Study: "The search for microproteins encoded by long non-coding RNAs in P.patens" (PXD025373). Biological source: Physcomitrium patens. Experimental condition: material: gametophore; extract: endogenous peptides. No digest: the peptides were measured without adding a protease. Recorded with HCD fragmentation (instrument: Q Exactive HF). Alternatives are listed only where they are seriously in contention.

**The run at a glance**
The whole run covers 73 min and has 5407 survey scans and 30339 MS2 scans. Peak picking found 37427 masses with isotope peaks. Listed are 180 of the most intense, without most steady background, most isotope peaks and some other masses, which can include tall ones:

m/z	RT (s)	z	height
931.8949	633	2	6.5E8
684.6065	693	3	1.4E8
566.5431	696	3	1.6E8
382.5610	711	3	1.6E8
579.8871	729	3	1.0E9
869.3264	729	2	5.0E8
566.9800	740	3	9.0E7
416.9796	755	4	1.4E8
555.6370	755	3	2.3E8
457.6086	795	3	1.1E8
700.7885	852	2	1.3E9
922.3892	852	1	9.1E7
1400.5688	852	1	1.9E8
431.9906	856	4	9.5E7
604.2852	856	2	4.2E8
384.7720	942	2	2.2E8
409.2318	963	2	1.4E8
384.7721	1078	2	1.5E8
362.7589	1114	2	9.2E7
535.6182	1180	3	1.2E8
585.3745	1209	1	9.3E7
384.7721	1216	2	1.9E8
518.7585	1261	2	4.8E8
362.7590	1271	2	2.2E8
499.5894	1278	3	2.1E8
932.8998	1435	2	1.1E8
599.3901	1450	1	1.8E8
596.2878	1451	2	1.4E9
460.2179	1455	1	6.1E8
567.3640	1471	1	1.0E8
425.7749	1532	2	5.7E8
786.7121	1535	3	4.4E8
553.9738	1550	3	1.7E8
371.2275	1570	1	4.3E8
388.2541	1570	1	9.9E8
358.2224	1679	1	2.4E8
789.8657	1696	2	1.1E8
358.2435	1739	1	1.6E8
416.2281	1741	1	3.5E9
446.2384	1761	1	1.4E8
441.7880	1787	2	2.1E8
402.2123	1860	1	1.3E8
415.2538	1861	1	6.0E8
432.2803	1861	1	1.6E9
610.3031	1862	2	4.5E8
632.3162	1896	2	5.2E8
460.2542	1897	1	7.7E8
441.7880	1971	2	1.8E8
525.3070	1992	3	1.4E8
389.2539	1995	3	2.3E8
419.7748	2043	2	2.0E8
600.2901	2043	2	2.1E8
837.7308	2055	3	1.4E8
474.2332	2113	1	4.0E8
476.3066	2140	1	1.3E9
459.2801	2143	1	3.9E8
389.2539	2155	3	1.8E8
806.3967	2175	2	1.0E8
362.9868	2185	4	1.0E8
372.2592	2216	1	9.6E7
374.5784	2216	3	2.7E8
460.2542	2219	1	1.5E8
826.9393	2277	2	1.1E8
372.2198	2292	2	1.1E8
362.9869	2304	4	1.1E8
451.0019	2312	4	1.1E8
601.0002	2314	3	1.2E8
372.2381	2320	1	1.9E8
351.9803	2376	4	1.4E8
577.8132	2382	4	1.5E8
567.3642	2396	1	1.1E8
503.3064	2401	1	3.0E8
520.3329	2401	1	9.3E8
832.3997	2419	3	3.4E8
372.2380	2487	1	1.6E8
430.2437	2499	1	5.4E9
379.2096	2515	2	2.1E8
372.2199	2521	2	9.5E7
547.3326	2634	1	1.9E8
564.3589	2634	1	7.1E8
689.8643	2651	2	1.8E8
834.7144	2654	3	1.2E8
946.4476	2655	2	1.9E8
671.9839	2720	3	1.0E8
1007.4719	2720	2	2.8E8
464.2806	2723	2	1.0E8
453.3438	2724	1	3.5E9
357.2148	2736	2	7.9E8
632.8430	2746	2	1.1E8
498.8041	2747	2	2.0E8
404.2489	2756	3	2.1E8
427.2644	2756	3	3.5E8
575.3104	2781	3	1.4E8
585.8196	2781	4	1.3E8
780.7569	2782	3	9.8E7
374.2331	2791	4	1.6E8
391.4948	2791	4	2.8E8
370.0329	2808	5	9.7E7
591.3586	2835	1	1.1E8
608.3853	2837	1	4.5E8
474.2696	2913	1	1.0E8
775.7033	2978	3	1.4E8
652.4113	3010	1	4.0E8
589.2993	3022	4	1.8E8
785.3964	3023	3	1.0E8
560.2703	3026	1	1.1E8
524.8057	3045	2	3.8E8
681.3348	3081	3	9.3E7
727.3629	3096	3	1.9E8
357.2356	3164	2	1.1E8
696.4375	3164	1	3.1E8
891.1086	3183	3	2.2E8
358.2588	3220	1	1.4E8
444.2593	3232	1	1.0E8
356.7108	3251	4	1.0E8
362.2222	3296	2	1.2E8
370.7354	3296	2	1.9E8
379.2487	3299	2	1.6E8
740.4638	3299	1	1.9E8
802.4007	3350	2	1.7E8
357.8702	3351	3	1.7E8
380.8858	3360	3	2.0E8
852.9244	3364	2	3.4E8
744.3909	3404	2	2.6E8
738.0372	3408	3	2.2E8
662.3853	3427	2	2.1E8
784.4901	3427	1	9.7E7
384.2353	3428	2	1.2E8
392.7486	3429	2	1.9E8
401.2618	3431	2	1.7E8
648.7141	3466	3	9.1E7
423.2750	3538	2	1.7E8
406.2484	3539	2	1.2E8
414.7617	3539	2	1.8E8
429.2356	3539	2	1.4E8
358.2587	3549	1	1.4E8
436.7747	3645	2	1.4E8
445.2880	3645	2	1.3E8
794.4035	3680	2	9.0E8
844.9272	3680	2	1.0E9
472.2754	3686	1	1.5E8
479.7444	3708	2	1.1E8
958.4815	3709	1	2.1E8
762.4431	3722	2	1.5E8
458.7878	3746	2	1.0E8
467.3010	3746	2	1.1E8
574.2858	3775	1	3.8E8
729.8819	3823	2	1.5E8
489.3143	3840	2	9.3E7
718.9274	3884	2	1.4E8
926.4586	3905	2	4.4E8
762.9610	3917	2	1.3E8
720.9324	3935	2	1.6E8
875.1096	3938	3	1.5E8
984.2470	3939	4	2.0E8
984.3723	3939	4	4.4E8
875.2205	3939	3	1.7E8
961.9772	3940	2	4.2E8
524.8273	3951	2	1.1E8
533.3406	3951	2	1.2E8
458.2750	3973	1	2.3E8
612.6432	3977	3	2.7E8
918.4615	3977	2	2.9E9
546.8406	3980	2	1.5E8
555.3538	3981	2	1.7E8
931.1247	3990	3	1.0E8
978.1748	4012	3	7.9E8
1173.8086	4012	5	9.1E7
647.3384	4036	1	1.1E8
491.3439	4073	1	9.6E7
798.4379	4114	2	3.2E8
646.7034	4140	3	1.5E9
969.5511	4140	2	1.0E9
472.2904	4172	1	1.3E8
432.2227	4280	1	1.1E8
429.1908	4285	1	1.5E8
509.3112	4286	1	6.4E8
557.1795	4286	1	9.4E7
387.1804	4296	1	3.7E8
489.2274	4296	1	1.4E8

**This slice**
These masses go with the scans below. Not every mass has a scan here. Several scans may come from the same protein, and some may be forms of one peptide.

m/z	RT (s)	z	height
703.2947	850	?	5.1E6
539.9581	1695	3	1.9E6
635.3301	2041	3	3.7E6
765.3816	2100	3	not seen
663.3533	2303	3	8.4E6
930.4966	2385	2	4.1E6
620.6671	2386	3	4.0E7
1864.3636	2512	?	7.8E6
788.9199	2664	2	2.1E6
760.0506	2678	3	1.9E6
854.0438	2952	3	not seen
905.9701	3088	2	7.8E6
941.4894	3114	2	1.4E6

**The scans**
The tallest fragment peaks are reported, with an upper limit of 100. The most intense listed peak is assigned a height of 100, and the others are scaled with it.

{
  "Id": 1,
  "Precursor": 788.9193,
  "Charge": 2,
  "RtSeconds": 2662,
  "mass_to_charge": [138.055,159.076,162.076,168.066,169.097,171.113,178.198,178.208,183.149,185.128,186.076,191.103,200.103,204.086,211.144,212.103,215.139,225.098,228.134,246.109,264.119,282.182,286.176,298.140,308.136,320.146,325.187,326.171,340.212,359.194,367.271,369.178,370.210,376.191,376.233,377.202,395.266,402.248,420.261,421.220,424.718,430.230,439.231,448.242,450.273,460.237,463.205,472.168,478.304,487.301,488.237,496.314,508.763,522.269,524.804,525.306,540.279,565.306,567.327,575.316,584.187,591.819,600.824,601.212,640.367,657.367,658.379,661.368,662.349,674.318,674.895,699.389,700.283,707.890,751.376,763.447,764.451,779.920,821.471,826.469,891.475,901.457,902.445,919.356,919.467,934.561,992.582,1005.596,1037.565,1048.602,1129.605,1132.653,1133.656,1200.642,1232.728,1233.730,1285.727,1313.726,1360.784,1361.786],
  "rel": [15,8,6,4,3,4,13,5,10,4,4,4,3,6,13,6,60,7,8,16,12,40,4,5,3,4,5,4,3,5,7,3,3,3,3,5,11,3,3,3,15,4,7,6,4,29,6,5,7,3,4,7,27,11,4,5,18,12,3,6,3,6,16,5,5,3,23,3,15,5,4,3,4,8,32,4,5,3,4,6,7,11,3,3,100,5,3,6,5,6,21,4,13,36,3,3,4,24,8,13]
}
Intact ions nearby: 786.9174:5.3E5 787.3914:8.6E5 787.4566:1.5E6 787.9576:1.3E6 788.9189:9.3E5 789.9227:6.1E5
Fragment ions: internal TG 159.076; internal PA 169.097; internal PI-CO 183.149; internal IA 185.128; internal PI 211.144; internal PN 212.103; internal TI 215.139; b2+ 225.098; y3-H2O+ 246.109; y3+ 264.119; internal API 282.182; internal ALT 286.176; b3-H2O+ 308.136; y4-H2O+ 359.194; y4+ 377.202; internal PIAL 395.266; b4-H2O+ 421.220; b8++ 424.718; y5-H2O+ 430.230; b4+ 439.231; y5+ 448.242; internal PAPIA 450.273; b9++ 460.237; internal PIALT 496.314; b10++ 508.763; b5-H2O+ 522.269; b5+ 540.279; b11++ 565.306; b12-H2O++ 591.819; b12++ 600.824; y7-H2O+ 640.367; b13++ 657.367; y7+ 658.379; b14++ 707.890; b7+ 751.376; parent-H2O++ 779.920; y9+ 826.469; a9+ 891.475; b9-H2O+ 901.457; b9-NH3+ 902.445; b9+ 919.467; y11+ 1037.565; b11+ 1129.605; b12+ 1200.642; a13+ 1285.727; b13+ 1313.726
Proposed sequence: HSTITPNPAPIALTGS
Posterior probability: 99%
Alternative assignments: none
Protein: GH3-like protein (GH3-1, Q70ZZ8)

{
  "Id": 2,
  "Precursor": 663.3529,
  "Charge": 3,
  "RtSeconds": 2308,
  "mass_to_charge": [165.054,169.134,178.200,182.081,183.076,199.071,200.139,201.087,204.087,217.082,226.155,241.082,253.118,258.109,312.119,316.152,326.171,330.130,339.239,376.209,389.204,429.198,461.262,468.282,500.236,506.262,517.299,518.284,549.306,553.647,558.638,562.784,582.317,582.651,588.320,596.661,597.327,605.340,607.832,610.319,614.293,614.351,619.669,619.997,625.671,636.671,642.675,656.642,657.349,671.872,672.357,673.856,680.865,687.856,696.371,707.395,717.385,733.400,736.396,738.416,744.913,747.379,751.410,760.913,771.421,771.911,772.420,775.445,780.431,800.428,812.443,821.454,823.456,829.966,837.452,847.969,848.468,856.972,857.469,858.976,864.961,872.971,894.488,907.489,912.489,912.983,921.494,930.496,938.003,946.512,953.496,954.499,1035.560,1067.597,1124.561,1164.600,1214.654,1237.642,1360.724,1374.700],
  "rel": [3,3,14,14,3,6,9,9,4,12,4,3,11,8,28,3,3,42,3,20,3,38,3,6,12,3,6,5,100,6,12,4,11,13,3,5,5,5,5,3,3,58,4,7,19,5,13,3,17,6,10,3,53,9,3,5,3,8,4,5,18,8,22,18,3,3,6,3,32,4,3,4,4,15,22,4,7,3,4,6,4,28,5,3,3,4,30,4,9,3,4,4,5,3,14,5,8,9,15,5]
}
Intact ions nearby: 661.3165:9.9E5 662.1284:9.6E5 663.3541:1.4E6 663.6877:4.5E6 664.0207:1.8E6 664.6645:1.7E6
Fragment ions: b2-H2O+ 183.076; internal SE-H2O 199.071; internal AK 200.139; b2+ 201.087; internal SE 217.082; internal KP 226.155; y2-H2O+ 258.109; b3-H2O+ 312.119; internal SEV 316.152; internal PVE 326.171; b3+ 330.130; internal PKL 339.239; y6++ 376.209; y3+ 389.204; b4+ 429.198; y8++ 461.262; internal PKLE 468.282; b5+ 500.236; y4+ 517.299; y9++ 518.284; y15+++ 553.647; b11++ 562.784; y16+++ 596.661; y5-NH3+ 597.327; b6-H2O+ 610.319; y5+ 614.351; y17+++ 625.671; parent-H2O+++ 657.349; y12-NH3++ 672.357; y12++ 680.865; b13++ 687.856; y6-H2O+ 733.400; y13-NH3++ 736.396; y13++ 744.913; y6+ 751.410; y14-H2O++ 771.421; y14-NH3++ 771.911; y14++ 780.431; b15++ 800.428; y15-NH3++ 821.454; y15++ 829.966; b16-H2O++ 847.969; b16-H2O++ isotope 848.468; b16++ 856.972; b16++ isotope 857.469; y16++ 894.488; b17-H2O++ 912.489; b17-NH3++ 912.983; b17++ 921.494; y17++ 938.003; b9+ 953.496; b9+ isotope 954.499; y9+ 1035.560; b11+ 1124.561; y10+ 1164.600; b12+ 1237.642; y12+ 1360.724; b13+ 1374.700
Proposed sequence: (+42.01)-ASEVAKPVENGIHPKLEQ
Posterior probability: 99%
Alternative assignments: none
Protein: GH3-like protein (GH3-1, Q70ZZ8)

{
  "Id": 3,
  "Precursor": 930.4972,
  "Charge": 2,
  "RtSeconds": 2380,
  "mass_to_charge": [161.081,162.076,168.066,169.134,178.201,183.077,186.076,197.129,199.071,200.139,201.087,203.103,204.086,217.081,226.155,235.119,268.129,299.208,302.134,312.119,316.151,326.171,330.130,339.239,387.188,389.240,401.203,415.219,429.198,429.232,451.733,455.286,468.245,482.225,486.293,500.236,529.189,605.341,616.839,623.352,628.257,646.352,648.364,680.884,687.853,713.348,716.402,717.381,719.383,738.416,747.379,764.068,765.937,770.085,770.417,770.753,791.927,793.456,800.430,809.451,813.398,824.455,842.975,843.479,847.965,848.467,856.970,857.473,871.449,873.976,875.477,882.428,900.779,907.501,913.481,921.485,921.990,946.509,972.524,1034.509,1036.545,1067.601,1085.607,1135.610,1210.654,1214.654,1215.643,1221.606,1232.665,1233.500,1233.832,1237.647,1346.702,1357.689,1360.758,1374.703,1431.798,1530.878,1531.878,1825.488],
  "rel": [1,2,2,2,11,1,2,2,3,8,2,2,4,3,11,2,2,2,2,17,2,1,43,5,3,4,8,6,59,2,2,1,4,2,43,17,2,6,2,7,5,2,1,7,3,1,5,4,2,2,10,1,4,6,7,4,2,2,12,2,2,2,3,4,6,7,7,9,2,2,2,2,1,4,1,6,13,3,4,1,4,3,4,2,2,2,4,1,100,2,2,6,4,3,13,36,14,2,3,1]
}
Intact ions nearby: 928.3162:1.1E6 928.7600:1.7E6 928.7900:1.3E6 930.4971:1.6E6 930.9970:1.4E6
Compared with scan 2, the neutral mass is about 128.06 Da lighter. Shared peaks include scan 2's b3+, b4+, b5+, b12+, b13+, b13++, b15++ and b16++. Shifted by that mass: that scan's y4+ to 389.240 (y3+ here), y5+ to 486.293 (y4+ here), y6+ to 623.352 (y5+ here), y9+ to 907.501 (y8+ here), y10+ to 1036.545 (y9+ here).
Fragment ions: internal PV-CO 169.134; b2-H2O+ 183.077; internal PV 197.129; internal SE-H2O 199.071; internal AK 200.139; b2+ 201.087; internal SE 217.081; internal KP 226.155; internal HP 235.119; internal VAK 299.208; a3+ 302.134; b3-H2O+ 312.119; internal SEV 316.151; internal PVE 326.171; b3+ 330.130; internal PKL 339.239; internal SEVA 387.188; y3+ 389.240; a4+ 401.203; b4+ 429.198; b9-H2O++ 468.245; b5-H2O+ 482.225; y4+ 486.293; b5+ 500.236; y5-H2O+ 605.341; y11++ 616.839; y5+ 623.352; y12++ 680.884; b13++ 687.853; y13++ 716.402; y14++ 765.937; y7+ 793.456; b15++ 800.430; b8+ 824.455; b16-H2O++ 847.965; b16-H2O++ isotope 848.467; b16++ 856.970; b16++ isotope 857.473; y16++ 873.976; y8+ 907.501; parent-H2O++ 921.485; parent-NH3++ 921.990; y9+ 1036.545; y10+ 1135.610; y11-H2O+ 1214.654; y11-NH3+ 1215.643; y11+ 1232.665; b12+ 1237.647; a13+ 1346.702; b13-NH3+ 1357.689; y12+ 1360.758; b13+ 1374.703; y13+ 1431.798; y14+ 1530.878; y14+ isotope 1531.878
Proposed sequence: (+42.01)-ASEVAKPVENGIHPKLE
Posterior probability: 99%
Alternative assignments: none
Protein: GH3-like protein (GH3-1, Q70ZZ8)

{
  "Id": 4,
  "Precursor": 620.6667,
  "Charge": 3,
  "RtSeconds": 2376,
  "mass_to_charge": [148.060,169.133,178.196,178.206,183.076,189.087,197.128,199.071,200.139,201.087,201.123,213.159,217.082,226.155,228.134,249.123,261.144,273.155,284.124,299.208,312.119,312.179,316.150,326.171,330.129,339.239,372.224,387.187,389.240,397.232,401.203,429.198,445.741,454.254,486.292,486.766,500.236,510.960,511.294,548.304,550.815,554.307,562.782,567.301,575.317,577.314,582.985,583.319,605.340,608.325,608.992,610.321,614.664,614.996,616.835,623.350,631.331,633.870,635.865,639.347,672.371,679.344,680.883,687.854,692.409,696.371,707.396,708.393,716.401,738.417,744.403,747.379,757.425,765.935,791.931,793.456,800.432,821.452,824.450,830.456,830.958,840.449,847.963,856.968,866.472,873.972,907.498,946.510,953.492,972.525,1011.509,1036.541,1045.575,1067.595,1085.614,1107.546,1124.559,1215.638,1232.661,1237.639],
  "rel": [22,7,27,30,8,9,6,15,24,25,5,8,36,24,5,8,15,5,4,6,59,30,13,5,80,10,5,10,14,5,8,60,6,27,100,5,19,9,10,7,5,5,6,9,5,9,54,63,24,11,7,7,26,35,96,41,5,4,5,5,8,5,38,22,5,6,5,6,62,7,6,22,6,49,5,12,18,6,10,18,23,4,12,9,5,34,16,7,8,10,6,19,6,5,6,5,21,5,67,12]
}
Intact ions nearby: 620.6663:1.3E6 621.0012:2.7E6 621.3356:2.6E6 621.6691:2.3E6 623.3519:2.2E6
Same neutral mass as scan 3, in a different charge state and at about the same time. The peaks in common include scan 3's y8+, y9+, y11+, y11++, y12++, y13++, y14++ and y16++.
Fragment ions: y1+ 148.060; internal PV-CO 169.133; b2-H2O+ 183.076; internal SE-CO 189.087; internal PV 197.128; internal SE-H2O 199.071; internal AK 200.139; b2+ 201.087; internal SE 217.082; internal KP 226.155; y2+ 261.144; internal VAK 299.208; b3-H2O+ 312.119; y5++ 312.179; internal SEV 316.150; internal PVE 326.171; b3+ 330.129; internal PKL 339.239; internal SEVA 387.187; y3+ 389.240; y7++ 397.232; a4+ 401.203; b4+ 429.198; y8-NH3++ 445.741; y8++ 454.254; y4+ 486.292; b5+ 500.236; y14+++ 510.960; y14+++ isotope 511.294; b11++ 562.782; y16+++ 582.985; y16+++ isotope 583.319; y5-H2O+ 605.340; y11-NH3++ 608.325; b6-H2O+ 610.321; parent-H2O+++ 614.664; parent-NH3+++ 614.996; y11++ 616.835; y5+ 623.350; y12-NH3++ 672.371; b13-NH3++ 679.344; y12++ 680.883; b13++ 687.854; y13-H2O++ 707.396; y13++ 716.401; y14-NH3++ 757.425; y14++ 765.935; y7+ 793.456; b15++ 800.432; y15-H2O++ 821.452; b8+ 824.450; y15++ 830.456; y15++ isotope 830.958; b16-H2O++ 847.963; b16++ 856.968; y16++ 873.972; y8+ 907.498; b9+ 953.492; y9+ 1036.541; b11+ 1124.559; y11-NH3+ 1215.638; y11+ 1232.661; b12+ 1237.639
Proposed sequence: (+42.01)-ASEVAKPVENGIHPKLE
Posterior probability: 99%
Alternative assignments: none
Protein: GH3-like protein (GH3-1, Q70ZZ8)

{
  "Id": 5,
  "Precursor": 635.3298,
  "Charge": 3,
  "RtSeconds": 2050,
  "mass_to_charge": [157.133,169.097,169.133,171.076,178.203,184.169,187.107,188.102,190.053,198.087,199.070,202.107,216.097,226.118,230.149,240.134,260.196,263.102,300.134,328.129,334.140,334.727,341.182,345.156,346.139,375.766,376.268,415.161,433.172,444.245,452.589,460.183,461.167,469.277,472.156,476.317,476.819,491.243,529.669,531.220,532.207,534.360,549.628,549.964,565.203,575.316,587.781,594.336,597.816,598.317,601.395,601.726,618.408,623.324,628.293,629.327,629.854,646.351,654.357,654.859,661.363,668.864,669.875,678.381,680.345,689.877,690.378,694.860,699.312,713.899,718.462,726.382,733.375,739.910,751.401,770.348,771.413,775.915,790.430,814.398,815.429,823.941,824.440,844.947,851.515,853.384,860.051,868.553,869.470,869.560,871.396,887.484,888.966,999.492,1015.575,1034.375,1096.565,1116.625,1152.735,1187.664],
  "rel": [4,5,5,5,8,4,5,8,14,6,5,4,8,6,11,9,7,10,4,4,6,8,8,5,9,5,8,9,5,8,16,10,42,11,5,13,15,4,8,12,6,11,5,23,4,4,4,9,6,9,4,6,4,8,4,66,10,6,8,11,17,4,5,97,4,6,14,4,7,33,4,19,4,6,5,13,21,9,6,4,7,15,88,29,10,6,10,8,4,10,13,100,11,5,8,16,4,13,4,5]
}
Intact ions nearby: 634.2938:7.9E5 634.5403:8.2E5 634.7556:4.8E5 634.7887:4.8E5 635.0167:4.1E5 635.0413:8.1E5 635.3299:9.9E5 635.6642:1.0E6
Fragment ions: internal AP 169.097; a2+ 188.102; b2-H2O+ 198.087; b2-NH3+ 199.070; b2+ 216.097; internal TK 230.149; internal APA 240.134; y2+ 260.196; internal FD 263.102; internal FDA 334.140; internal PAAT 341.182; b3-H2O+ 345.156; b3-NH3+ 346.139; y8++ 444.245; b4-H2O+ 460.183; b4-NH3+ 461.167; internal PAATK 469.277; b5-H2O+ 531.220; b5-NH3+ 532.207; y11++ 594.336; internal PSNSEL 628.293; parent-H2O+++ 629.327; y12++ 629.854; y13++ 678.381; b7-H2O+ 699.312; y14++ 713.899; b8-H2O+ 770.348; y15++ 771.413; y7+ 790.430; y16++ 844.947; y8-H2O+ 869.470; b9-H2O+ 871.396; y8+ 887.484; b10-H2O+ 999.492; y9+ 1015.575; y10+ 1116.625; y11+ 1187.664
Proposed sequence: QSFDAPAATKPSNSELLK
Posterior probability: 99%
Alternative assignments: none
Protein: GH3-like protein (GH3-1, Q70ZZ8)

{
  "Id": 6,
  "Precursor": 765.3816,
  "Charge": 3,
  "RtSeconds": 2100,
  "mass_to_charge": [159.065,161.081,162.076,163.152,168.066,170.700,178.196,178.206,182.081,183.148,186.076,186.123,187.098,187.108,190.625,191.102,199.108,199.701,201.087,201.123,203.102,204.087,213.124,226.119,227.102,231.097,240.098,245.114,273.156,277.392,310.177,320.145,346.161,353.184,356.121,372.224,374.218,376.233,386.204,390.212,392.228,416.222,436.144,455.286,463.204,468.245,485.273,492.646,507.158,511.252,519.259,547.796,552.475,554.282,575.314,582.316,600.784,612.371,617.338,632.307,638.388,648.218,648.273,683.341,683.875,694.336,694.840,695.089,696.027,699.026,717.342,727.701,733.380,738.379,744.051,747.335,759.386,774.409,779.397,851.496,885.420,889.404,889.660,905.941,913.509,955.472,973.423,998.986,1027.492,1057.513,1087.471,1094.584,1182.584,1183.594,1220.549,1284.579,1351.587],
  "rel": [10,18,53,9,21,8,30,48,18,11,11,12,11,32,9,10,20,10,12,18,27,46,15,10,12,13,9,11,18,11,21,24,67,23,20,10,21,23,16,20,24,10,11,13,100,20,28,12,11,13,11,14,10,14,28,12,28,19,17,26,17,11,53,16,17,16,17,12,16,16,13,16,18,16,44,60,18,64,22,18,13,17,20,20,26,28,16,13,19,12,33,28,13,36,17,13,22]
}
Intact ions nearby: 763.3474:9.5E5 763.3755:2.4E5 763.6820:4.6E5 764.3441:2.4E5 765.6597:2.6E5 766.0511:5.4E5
Fragment ions: y1+ 182.081; b2+ 201.087; b3-H2O+ 240.098; internal SGK 273.156; internal SGKV 372.224; b4+ 386.204; b5-NH3+ 468.245; b5+ 485.273; y9++ 547.796; b11++ 600.784; b6+ 632.307; y5+ 638.388; b7-CH4SO+ 683.341; y19+++ 727.701; parent-CH4SO+++ 744.051; b7+ 747.335; parent-H2O+++ 759.386; y13++ 774.409; y7+ 851.496; b9+ 973.423; b18-NH3++ 998.986; b10+ 1087.471; y9+ 1094.584
Proposed sequence: (+42.01)-ASGKVM(+15.99)DPENLNENVKKTVY
Posterior probability: 99%
Alternative assignments: none
Protein: Aminotransferase class I/classII large domain-containing protein (LOC112293257, A9TW32)

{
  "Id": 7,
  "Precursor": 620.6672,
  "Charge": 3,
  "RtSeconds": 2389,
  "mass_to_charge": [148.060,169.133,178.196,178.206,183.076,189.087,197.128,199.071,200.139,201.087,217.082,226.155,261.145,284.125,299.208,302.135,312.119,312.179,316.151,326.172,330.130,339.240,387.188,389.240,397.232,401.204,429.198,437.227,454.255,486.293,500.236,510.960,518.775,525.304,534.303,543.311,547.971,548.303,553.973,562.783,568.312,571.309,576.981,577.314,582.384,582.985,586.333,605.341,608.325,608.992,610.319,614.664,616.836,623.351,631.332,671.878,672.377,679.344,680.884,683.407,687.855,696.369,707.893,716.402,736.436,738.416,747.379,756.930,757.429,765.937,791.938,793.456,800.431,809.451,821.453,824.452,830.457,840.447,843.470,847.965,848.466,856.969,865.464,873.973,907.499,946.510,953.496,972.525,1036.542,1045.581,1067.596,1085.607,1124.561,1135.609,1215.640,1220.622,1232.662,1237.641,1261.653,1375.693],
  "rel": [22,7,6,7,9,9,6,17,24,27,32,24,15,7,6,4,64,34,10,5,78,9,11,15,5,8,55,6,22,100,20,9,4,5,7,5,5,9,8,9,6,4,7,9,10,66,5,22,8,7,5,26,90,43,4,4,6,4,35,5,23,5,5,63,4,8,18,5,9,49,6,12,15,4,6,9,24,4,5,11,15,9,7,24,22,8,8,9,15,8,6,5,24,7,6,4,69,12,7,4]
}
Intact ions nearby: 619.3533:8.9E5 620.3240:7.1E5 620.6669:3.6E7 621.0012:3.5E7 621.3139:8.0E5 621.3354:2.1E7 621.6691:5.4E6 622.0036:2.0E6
The same neutral mass as scan 3, in a different charge state and at about the same time. The peaks in common include scan 3's y9+, y10+, y11+, y11++, y12++, y13++, y14++ and y16++.
Fragment ions: y1+ 148.060; internal PV-CO 169.133; b2-H2O+ 183.076; internal SE-CO 189.087; internal PV 197.128; internal SE-H2O 199.071; internal AK 200.139; b2+ 201.087; internal SE 217.082; internal KP 226.155; y2+ 261.145; internal VAK 299.208; a3+ 302.135; b3-H2O+ 312.119; y5++ 312.179; internal SEV 316.151; internal PVE 326.172; b3+ 330.130; internal PKL 339.240; internal SEVA 387.188; y3+ 389.240; y7++ 397.232; a4+ 401.204; b4+ 429.198; y8++ 454.255; y4+ 486.293; b5+ 500.236; y14+++ 510.960; y9++ 518.775; y15+++ 553.973; b11++ 562.783; y10++ 568.312; y16+++ 582.985; y5-H2O+ 605.341; y11-NH3++ 608.325; b6-H2O+ 610.319; parent-H2O+++ 614.664; y11++ 616.836; y5+ 623.351; y12-H2O++ 671.878; y12-NH3++ 672.377; b13-NH3++ 679.344; y12++ 680.884; b13++ 687.855; y13-NH3++ 707.893; y13++ 716.402; y6+ 736.436; y14-H2O++ 756.930; y14-NH3++ 757.429; y14++ 765.937; y7+ 793.456; b15++ 800.431; y15-H2O++ 821.453; b8+ 824.452; y15++ 830.457; b16-H2O++ 847.965; b16-H2O++ isotope 848.466; b16++ 856.969; y16-NH3++ 865.464; y16++ 873.973; y8+ 907.499; b9+ 953.496; y9+ 1036.542; b11+ 1124.561; y10+ 1135.609; y11-NH3+ 1215.640; b12-NH3+ 1220.622; y11+ 1232.662; b12+ 1237.641
Proposed sequence: (+42.01)-ASEVAKPVENGIHPKLE
Posterior probability: 99%
Alternative assignments: none
Protein: GH3-like protein (GH3-1, Q70ZZ8)

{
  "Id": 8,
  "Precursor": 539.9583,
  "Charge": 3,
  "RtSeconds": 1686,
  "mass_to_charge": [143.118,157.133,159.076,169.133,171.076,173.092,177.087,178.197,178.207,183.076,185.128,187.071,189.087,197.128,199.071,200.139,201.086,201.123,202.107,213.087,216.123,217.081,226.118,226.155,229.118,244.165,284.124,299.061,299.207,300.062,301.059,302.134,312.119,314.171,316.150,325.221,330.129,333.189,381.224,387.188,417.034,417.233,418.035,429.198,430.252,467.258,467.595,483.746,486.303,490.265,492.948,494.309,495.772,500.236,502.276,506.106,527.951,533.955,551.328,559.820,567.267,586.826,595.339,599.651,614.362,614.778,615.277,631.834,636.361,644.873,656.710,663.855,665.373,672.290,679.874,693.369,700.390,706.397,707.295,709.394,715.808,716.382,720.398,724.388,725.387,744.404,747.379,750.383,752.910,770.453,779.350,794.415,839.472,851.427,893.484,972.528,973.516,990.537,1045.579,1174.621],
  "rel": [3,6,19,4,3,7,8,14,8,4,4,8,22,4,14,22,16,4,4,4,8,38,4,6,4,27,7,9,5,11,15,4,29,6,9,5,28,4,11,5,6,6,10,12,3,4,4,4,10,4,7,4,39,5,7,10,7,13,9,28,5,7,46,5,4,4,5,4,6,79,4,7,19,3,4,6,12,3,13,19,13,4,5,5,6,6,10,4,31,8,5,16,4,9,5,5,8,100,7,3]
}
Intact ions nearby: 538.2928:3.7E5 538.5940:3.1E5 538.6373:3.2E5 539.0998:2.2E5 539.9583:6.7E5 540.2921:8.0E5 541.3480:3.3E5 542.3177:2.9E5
Relative to scan 4, this peptide measures about 242.13 Da lighter. Recurring here: that scan's b2+, b3+, b4+ and b5+. Shifted by that mass, divided by the ion's charge: scan 4's y4+ to 244.165 (y2+ here), y5+ to 381.224 (y3+ here), y7+ to 551.328 (y5+ here), y8+ to 665.373 (y6+ here), y8++ to 333.189 (y6++ here).
Fragment ions: internal PV-CO 169.133; a2+ 173.092; b2-H2O+ 183.076; internal SE-CO 189.087; internal PV 197.128; internal SE-H2O 199.071; internal AK 200.139; b2+ 201.086; internal EV-CO 201.123; internal SE 217.081; y2-H2O+ 226.155; internal EV 229.118; y2+ 244.165; internal VAK 299.207; a3+ 302.134; b3-H2O+ 312.119; internal SEV 316.150; internal KPV 325.221; b3+ 330.129; y6++ 333.189; y3+ 381.224; internal SEVA 387.188; b4+ 429.198; y12+++ 430.252; y4+ 494.309; y9++ 495.772; b5+ 500.236; y14+++ 502.276; parent-H2O+++ 533.955; y5+ 551.328; y10++ 559.820; y11-NH3++ 586.826; y11++ 595.339; y12-NH3++ 636.361; y12++ 644.873; y6+ 665.373; y13-H2O++ 700.390; y13++ 709.394; b7+ 725.387; y14-NH3++ 744.404; y14++ 752.910; y7+ 794.415; y8+ 893.484; y9-H2O+ 972.528; y9-NH3+ 973.516; y9+ 990.537
Proposed sequence: (+42.01)-ASEVAKPVENGIHPK
Posterior probability: 99%
Alternative assignments: none
Protein: GH3-like protein (GH3-1, Q70ZZ8)

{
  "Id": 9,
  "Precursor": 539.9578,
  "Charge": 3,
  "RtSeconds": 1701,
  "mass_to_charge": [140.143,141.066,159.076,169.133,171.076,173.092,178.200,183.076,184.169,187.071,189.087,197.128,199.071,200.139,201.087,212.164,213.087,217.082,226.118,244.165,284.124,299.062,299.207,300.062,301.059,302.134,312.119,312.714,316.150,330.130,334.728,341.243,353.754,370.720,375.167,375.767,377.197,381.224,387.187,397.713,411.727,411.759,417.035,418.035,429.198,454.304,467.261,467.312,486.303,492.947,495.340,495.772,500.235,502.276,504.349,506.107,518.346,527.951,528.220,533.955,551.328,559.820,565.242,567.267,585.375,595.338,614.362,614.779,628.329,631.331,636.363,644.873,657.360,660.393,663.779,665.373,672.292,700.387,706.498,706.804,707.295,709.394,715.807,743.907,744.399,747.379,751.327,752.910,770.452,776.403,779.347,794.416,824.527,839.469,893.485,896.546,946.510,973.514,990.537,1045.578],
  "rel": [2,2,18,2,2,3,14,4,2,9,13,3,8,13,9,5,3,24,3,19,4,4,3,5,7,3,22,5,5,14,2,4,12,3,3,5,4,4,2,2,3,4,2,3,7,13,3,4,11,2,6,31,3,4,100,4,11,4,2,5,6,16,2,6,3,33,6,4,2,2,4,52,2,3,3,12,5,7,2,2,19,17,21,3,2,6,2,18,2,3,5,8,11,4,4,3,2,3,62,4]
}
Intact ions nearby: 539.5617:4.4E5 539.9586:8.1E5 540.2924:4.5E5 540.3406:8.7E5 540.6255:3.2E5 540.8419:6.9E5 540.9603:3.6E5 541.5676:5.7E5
Same precursor as scan 8 and at about the same time. Shared peaks include that scan's y9+, y9++, y10++, y11++, y12++, y13++, y14++ and y14+++.
Fragment ions: internal PV-CO 169.133; a2+ 173.092; b2-H2O+ 183.076; internal SE-CO 189.087; internal PV 197.128; internal SE-H2O 199.071; internal AK 200.139; b2+ 201.087; internal SE 217.082; y2+ 244.165; internal VAK 299.207; a3+ 302.134; b3-H2O+ 312.119; internal SEV 316.150; b3+ 330.130; y3+ 381.224; internal SEVA 387.187; y7++ 397.713; b4+ 429.198; y9++ 495.772; b5+ 500.235; y14+++ 502.276; parent-H2O+++ 533.955; y5+ 551.328; y10++ 559.820; y11++ 595.338; b6+ 628.329; y12-NH3++ 636.363; y12++ 644.873; y6+ 665.373; y13-H2O++ 700.387; y13++ 709.394; y14-H2O++ 743.907; y14-NH3++ 744.399; y14++ 752.910; y7-H2O+ 776.403; y7+ 794.416; y8+ 893.485; y9-NH3+ 973.514; y9+ 990.537
Proposed sequence: (+42.01)-ASEVAKPVENGIHPK
Posterior probability: 99%
Alternative assignments: none
Protein: GH3-like protein (GH3-1, Q70ZZ8)

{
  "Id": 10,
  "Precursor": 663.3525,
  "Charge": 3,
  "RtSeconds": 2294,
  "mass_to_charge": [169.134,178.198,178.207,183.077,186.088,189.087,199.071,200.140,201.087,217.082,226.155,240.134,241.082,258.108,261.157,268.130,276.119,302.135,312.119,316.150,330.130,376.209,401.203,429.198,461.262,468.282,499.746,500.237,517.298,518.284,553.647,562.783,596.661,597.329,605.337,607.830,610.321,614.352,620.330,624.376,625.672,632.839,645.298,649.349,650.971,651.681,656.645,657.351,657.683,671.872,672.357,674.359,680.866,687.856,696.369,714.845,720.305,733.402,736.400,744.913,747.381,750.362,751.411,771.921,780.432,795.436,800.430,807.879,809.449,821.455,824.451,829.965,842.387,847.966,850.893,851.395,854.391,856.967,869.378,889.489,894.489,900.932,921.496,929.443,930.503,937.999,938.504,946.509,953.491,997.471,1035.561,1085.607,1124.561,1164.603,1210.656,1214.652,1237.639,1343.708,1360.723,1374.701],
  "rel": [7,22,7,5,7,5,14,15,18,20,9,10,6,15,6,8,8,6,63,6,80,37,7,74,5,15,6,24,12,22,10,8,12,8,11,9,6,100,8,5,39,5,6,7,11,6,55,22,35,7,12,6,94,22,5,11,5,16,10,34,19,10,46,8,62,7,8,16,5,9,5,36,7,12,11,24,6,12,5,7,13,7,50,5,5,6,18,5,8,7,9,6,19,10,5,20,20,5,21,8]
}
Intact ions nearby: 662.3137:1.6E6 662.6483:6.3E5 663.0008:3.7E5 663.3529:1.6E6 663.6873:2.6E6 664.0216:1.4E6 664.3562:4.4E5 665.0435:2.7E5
Same precursor as scan 2 and at about the same time. The peaks in common include scan 2's y13++, y14++, y15++, y15+++, y16++, y16+++, y17++ and y17+++.
Fragment ions: b2-H2O+ 183.077; internal SE-CO 189.087; internal SE-H2O 199.071; internal AK 200.140; b2+ 201.087; internal SE 217.082; internal KP 226.155; y2-H2O+ 258.108; y2+ 276.119; a3+ 302.135; b3-H2O+ 312.119; internal SEV 316.150; b3+ 330.130; y6++ 376.209; a4+ 401.203; b4+ 429.198; y8++ 461.262; internal PKLE 468.282; b5+ 500.237; y4+ 517.298; y9++ 518.284; y15+++ 553.647; b11++ 562.783; y16+++ 596.661; y5-NH3+ 597.329; b6-H2O+ 610.321; y5+ 614.352; y17+++ 625.672; parent-H2O+++ 657.351; parent-NH3+++ 657.683; y12-NH3++ 672.357; y12++ 680.866; b13++ 687.856; y6-H2O+ 733.402; y13-NH3++ 736.400; y13++ 744.913; y6+ 751.411; y14-NH3++ 771.921; y14++ 780.432; b15++ 800.430; y15-NH3++ 821.455; b8+ 824.451; y15++ 829.965; b16-H2O++ 847.966; b16++ 856.967; y16++ 894.489; b17++ 921.496; y17++ 937.999; b9+ 953.491; y9+ 1035.561; b11+ 1124.561; y10+ 1164.603; b12+ 1237.639; y12-NH3+ 1343.708; y12+ 1360.723; b13+ 1374.701
Proposed sequence: (+42.01)-ASEVAKPVENGIHPKLEQ
Posterior probability: 99%
Alternative assignments: none
Protein: GH3-like protein (GH3-1, Q70ZZ8)

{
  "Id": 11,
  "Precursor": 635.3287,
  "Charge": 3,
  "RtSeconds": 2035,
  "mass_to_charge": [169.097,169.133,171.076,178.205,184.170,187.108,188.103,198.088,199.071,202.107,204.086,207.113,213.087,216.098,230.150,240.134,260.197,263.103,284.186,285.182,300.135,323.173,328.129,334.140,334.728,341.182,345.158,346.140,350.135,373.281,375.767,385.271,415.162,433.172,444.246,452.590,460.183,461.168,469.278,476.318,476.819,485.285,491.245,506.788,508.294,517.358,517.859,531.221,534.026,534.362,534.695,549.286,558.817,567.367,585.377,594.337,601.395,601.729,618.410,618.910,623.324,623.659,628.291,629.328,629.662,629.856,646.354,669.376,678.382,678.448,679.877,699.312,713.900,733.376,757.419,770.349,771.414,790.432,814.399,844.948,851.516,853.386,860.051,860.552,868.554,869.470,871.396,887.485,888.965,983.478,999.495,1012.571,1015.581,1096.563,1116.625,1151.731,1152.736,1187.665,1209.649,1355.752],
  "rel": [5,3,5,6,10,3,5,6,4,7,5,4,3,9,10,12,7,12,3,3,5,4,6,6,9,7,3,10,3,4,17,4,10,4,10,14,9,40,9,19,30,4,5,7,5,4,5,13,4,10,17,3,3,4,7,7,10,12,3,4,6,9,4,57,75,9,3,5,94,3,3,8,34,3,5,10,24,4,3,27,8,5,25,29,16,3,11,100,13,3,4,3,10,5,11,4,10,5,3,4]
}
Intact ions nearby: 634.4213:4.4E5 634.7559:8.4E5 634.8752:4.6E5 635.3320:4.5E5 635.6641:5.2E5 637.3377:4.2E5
Same precursor as scan 5 and at about the same time. Recurring here: that scan's y10+, y11+, y11++, y12++, y13++, y14++, y15++ and y16++.
Fragment ions: internal AP 169.097; a2+ 188.103; b2-H2O+ 198.088; b2-NH3+ 199.071; b2+ 216.098; internal TK 230.150; internal APA 240.134; y2+ 260.197; internal FD 263.103; internal FDA 334.140; internal PAAT 341.182; b3-H2O+ 345.158; b3-NH3+ 346.140; internal SFD 350.135; y3+ 373.281; y8++ 444.246; b4-H2O+ 460.183; b4-NH3+ 461.168; internal PAATK 469.278; y9++ 508.294; b5-H2O+ 531.221; y10++ 558.817; y11++ 594.337; internal PSNSEL 628.291; parent-H2O+++ 629.328; parent-NH3+++ 629.662; y12++ 629.856; y13-H2O++ 669.376; y13++ 678.382; b7-H2O+ 699.312; y14++ 713.900; b8-H2O+ 770.349; y15++ 771.414; y7+ 790.432; y16++ 844.948; y8-H2O+ 869.470; b9-H2O+ 871.396; y8+ 887.485; b10-H2O+ 999.495; y9+ 1015.581; y10+ 1116.625; y11+ 1187.665; y13+ 1355.752
Proposed sequence: QSFDAPAATKPSNSELLK
Posterior probability: 99%
Alternative assignments: none
Protein: GH3-like protein (GH3-1, Q70ZZ8)

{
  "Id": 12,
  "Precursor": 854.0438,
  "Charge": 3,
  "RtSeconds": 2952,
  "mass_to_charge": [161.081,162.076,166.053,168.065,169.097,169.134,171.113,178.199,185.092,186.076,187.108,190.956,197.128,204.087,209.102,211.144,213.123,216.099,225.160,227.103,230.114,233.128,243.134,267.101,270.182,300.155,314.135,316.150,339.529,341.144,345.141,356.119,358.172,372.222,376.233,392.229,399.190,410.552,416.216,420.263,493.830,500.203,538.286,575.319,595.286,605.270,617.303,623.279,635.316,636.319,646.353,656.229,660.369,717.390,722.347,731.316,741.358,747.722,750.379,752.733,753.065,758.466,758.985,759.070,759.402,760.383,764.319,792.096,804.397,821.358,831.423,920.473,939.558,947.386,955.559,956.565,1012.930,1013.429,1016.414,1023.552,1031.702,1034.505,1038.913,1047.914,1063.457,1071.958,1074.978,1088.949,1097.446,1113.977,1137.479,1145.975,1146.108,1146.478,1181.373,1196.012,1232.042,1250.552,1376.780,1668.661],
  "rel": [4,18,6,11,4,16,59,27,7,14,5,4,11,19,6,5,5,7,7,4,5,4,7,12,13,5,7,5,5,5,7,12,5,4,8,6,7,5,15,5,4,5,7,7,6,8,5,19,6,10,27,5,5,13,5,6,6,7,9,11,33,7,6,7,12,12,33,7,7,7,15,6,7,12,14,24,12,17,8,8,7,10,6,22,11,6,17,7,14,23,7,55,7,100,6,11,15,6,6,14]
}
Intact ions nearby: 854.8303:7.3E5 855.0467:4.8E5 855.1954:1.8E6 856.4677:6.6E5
Fragment ions: no assignments
Proposed sequence: no peptide assigned

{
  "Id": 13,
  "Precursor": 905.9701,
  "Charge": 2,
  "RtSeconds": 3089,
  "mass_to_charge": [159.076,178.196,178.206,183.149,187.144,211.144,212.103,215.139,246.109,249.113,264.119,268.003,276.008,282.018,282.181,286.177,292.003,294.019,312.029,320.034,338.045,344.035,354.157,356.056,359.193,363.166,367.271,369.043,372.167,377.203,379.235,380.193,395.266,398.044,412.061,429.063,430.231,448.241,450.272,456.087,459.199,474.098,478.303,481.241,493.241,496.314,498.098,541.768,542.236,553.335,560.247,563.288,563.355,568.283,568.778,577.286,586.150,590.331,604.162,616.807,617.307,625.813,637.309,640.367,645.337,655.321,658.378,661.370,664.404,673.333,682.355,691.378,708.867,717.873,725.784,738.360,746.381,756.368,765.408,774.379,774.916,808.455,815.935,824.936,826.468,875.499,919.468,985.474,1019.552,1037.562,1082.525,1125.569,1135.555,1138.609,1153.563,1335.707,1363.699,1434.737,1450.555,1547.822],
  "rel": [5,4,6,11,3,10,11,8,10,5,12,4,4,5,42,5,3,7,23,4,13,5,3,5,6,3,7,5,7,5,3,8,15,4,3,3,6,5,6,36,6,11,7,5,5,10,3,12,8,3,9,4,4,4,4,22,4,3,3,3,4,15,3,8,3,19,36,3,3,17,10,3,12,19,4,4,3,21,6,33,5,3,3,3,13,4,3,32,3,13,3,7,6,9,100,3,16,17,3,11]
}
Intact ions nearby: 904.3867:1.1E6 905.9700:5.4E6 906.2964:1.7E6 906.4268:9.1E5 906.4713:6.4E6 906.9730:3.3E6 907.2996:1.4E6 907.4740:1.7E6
Relative to scan 1, this peptide measures about 234.10 Da heavier. The peaks in common include that scan's y3+, y4+, y5+, y7+, y9+ and y11+. Moved by the same mass, divided by the ion's charge: that scan's b2+ to 459.199 (b4+ here), b4+ to 673.333 (b6+ here), b5+ to 774.379 (b7+ here), b7+ to 985.474 (b9+ here), b8++ to 541.768 (b10++ here).
Fragment ions: internal TG 159.076; internal PI-CO 183.149; internal TI-CO 187.144; internal PI 211.144; internal PN 212.103; internal TI 215.139; y3-H2O+ 246.109; y3+ 264.119; internal API 282.181; internal ALT 286.177; b3-H2O+ 354.157; y4-H2O+ 359.193; b3+ 372.167; y4+ 377.203; internal PAPI 379.235; internal PNPA 380.193; internal PIAL 395.266; y5-H2O+ 430.231; y5+ 448.241; internal PAPIA 450.272; b4+ 459.199; b9++ 493.241; internal PIALT 496.314; b10++ 541.768; b5-H2O+ 542.236; internal PIALTG 553.335; b5+ 560.247; internal PAPIAL 563.355; b11-H2O++ 568.283; b11-NH3++ 568.778; b11++ 577.286; internal PNPAPI 590.331; b12-H2O++ 616.807; b12-H2O++ isotope 617.307; b12++ 625.813; y7-H2O+ 640.367; a6+ 645.337; b6-H2O+ 655.321; y7+ 658.378; b6+ 673.333; b13++ 682.355; b14-H2O++ 708.867; b14++ 717.873; a7+ 746.381; b7-H2O+ 756.368; b15-H2O++ 765.408; b7+ 774.379; y9-H2O+ 808.455; b16-H2O++ 815.935; b16++ 824.936; y9+ 826.468; b9+ 985.474; y11-H2O+ 1019.552; y11+ 1037.562; b10+ 1082.525; a11+ 1125.569; b11-H2O+ 1135.555; y12+ 1138.609; b11+ 1153.563; y14-NH3+ 1335.707; b13+ 1363.699; b14+ 1434.737; b15+ 1547.822
Proposed sequence: SFHSTITPNPAPIALTGS
Posterior probability: 99%
Alternative assignments: none
Protein: GH3-like protein (GH3-1, Q70ZZ8)

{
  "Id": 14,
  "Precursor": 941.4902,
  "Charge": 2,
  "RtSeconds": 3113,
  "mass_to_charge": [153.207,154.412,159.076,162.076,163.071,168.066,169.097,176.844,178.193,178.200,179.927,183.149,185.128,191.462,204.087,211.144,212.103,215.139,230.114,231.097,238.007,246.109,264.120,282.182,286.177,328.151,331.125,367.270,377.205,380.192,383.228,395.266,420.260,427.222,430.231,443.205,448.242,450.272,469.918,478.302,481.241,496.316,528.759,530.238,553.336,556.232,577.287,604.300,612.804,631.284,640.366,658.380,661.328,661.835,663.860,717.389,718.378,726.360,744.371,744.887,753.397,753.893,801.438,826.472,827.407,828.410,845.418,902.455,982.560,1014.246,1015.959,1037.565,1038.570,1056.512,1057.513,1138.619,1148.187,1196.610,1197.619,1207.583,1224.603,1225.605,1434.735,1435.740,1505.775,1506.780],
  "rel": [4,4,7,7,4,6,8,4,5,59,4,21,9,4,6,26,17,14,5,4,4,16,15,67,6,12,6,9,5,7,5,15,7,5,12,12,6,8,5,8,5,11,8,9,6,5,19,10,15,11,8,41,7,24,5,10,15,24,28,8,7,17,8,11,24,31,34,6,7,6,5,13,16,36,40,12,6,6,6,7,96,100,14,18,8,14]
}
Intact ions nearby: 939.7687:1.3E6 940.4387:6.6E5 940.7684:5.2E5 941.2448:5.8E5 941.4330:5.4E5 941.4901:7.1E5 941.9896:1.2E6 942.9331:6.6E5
Compared with scan 13, this peptide measures about 71.04 Da heavier. Recurring here: scan 13's y3+, y4+, y5+, y7+, y9+, y11+ and y12+. Shifted by that mass: that scan's b3+ to 443.205 (b4+ here), b4+ to 530.238 (b5+ here), b5+ to 631.284 (b6+ here), b6+ to 744.371 (b7+ here), b7+ to 845.418 (b8+ here).
Fragment ions: b2+ 159.076; y2+ 163.071; internal PA 169.097; internal PI-CO 183.149; internal IA 185.128; internal PI 211.144; internal PN 212.103; internal TI 215.139; y3-H2O+ 246.109; y3+ 264.120; internal API 282.182; internal ALT 286.177; y4+ 377.205; internal PNPA 380.192; internal PIAL 395.266; y5-H2O+ 430.231; b4+ 443.205; y5+ 448.242; internal PAPIA 450.272; internal PIALT 496.316; b10++ 528.759; b5+ 530.238; internal PIALTG 553.336; b11++ 577.287; b12-NH3++ 604.300; b12++ 612.804; b6+ 631.284; y7-H2O+ 640.366; y7+ 658.380; b13++ 661.328; b7-H2O+ 726.360; b7+ 744.371; b15-NH3++ 744.887; b15++ 753.397; y9+ 826.472; b8-H2O+ 827.407; b8+ 845.418; y11+ 1037.565; y11+ isotope 1038.570; b10+ 1056.512; b10+ isotope 1057.513; y12+ 1138.619; a12+ 1196.610; a12+ isotope 1197.619; b12-NH3+ 1207.583; b12+ 1224.603; b12+ isotope 1225.605; b14+ 1434.735; b14+ isotope 1435.740; b15+ 1505.775; b15+ isotope 1506.780
Proposed sequence: ASFHSTITPNPAPIALTGS
Posterior probability: 99%
Alternative assignments: none
Protein: GH3-like protein (GH3-1, Q70ZZ8)

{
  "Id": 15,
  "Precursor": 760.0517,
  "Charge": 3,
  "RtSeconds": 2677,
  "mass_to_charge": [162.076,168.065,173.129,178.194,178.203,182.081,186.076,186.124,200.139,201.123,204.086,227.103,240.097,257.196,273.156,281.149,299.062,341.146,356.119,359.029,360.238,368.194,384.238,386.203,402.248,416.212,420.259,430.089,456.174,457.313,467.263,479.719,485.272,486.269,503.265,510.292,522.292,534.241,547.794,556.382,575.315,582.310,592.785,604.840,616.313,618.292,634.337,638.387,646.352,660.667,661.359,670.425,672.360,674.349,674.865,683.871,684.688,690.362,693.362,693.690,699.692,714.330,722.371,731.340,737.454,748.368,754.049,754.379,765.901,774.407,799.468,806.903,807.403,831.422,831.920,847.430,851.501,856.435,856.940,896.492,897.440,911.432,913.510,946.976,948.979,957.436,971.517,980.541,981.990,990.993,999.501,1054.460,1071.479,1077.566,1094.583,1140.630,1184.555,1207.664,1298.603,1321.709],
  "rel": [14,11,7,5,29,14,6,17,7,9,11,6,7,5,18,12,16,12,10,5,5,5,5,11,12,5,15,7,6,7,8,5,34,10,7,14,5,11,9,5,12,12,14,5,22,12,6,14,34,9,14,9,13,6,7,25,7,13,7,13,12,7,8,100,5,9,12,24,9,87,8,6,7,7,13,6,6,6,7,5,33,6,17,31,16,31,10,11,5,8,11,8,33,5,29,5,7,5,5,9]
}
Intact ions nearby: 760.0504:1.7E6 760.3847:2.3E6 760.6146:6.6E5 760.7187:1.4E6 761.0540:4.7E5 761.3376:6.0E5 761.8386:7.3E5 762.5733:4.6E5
Relative to scan 6, this peptide measures about 15.99 Da lighter. Shared peaks include scan 6's b4+, b5+, y1+, y5+, y7+, y9+, y9++ and y13++. Shifted by that mass, divided by the ion's charge: that scan's b6+ to 616.313, b7+ to 731.340, b9+ to 957.436, b10+ to 1071.479, b11++ to 592.785.
Fragment ions: internal TV-CO 173.129; y1+ 182.081; internal GK 186.124; internal TV 201.123; internal PE 227.103; b3-H2O+ 240.097; internal KK 257.196; internal SGK 273.156; y2+ 281.149; internal PEN 341.146; b4-H2O+ 368.194; b4+ 386.203; internal DPEN 456.174; internal VKKT 457.313; b5-H2O+ 467.263; b5+ 485.272; y4+ 510.292; y9++ 547.794; b11++ 592.785; b6+ 616.313; y5+ 638.387; y11++ 661.359; y17+++ 674.349; y18+++ 693.362; b13++ 714.330; y19+++ 722.371; b7+ 731.340; y6+ 737.454; parent-H2O+++ 754.049; parent-NH3+++ 754.379; y13-NH3++ 765.901; y13++ 774.407; y14++ 831.920; y7+ 851.501; y15++ 897.440; y16++ 946.976; b17++ 948.979; b9+ 957.436; y8+ 980.541; b18-NH3++ 990.993; b18++ 999.501; b10-NH3+ 1054.460; b10+ 1071.479; y9-NH3+ 1077.566; y9+ 1094.583; b11+ 1184.555; y10+ 1207.664; b12+ 1298.603; y11+ 1321.709
Proposed sequence: (+42.01)-ASGKVMDPENLNENVKKTVY
Posterior probability: 99%
Alternative assignments: none
Protein: Aminotransferase class I/classII large domain-containing protein (LOC112293257, A9TW32)

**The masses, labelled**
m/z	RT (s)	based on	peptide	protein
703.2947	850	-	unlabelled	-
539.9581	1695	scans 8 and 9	(+42.01)-ASEVAKPVENGIHPK	GH3-1
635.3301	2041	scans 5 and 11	QSFDAPAATKPSNSELLK	GH3-1
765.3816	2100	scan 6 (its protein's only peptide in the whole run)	(+42.01)-ASGKVM(+15.99)DPENLNENVKKTVY	Aminotransferase class I/classII large domain-containing protein (A9TW32) (rests on one peptide)
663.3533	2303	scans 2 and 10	(+42.01)-ASEVAKPVENGIHPKLEQ	GH3-1
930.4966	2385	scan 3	(+42.01)-ASEVAKPVENGIHPKLE	GH3-1
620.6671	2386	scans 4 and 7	(+42.01)-ASEVAKPVENGIHPKLE	GH3-1
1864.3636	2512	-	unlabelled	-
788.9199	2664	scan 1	HSTITPNPAPIALTGS	GH3-1
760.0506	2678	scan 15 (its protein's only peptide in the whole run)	(+42.01)-ASGKVMDPENLNENVKKTVY	Aminotransferase class I/classII large domain-containing protein (A9TW32) (rests on one peptide)
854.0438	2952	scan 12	unlabelled	-
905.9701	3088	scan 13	SFHSTITPNPAPIALTGS	GH3-1
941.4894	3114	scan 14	ASFHSTITPNPAPIALTGS	GH3-1

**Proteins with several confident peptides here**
- Scans 1, 2, 3, 4, 5, 7, 8, 9, 10, 11, 13 and 14: 7 peptides of GH3-like protein (GH3-1, Q70ZZ8). These scans cover residues 2-36 and 618-636 of its 636 residues.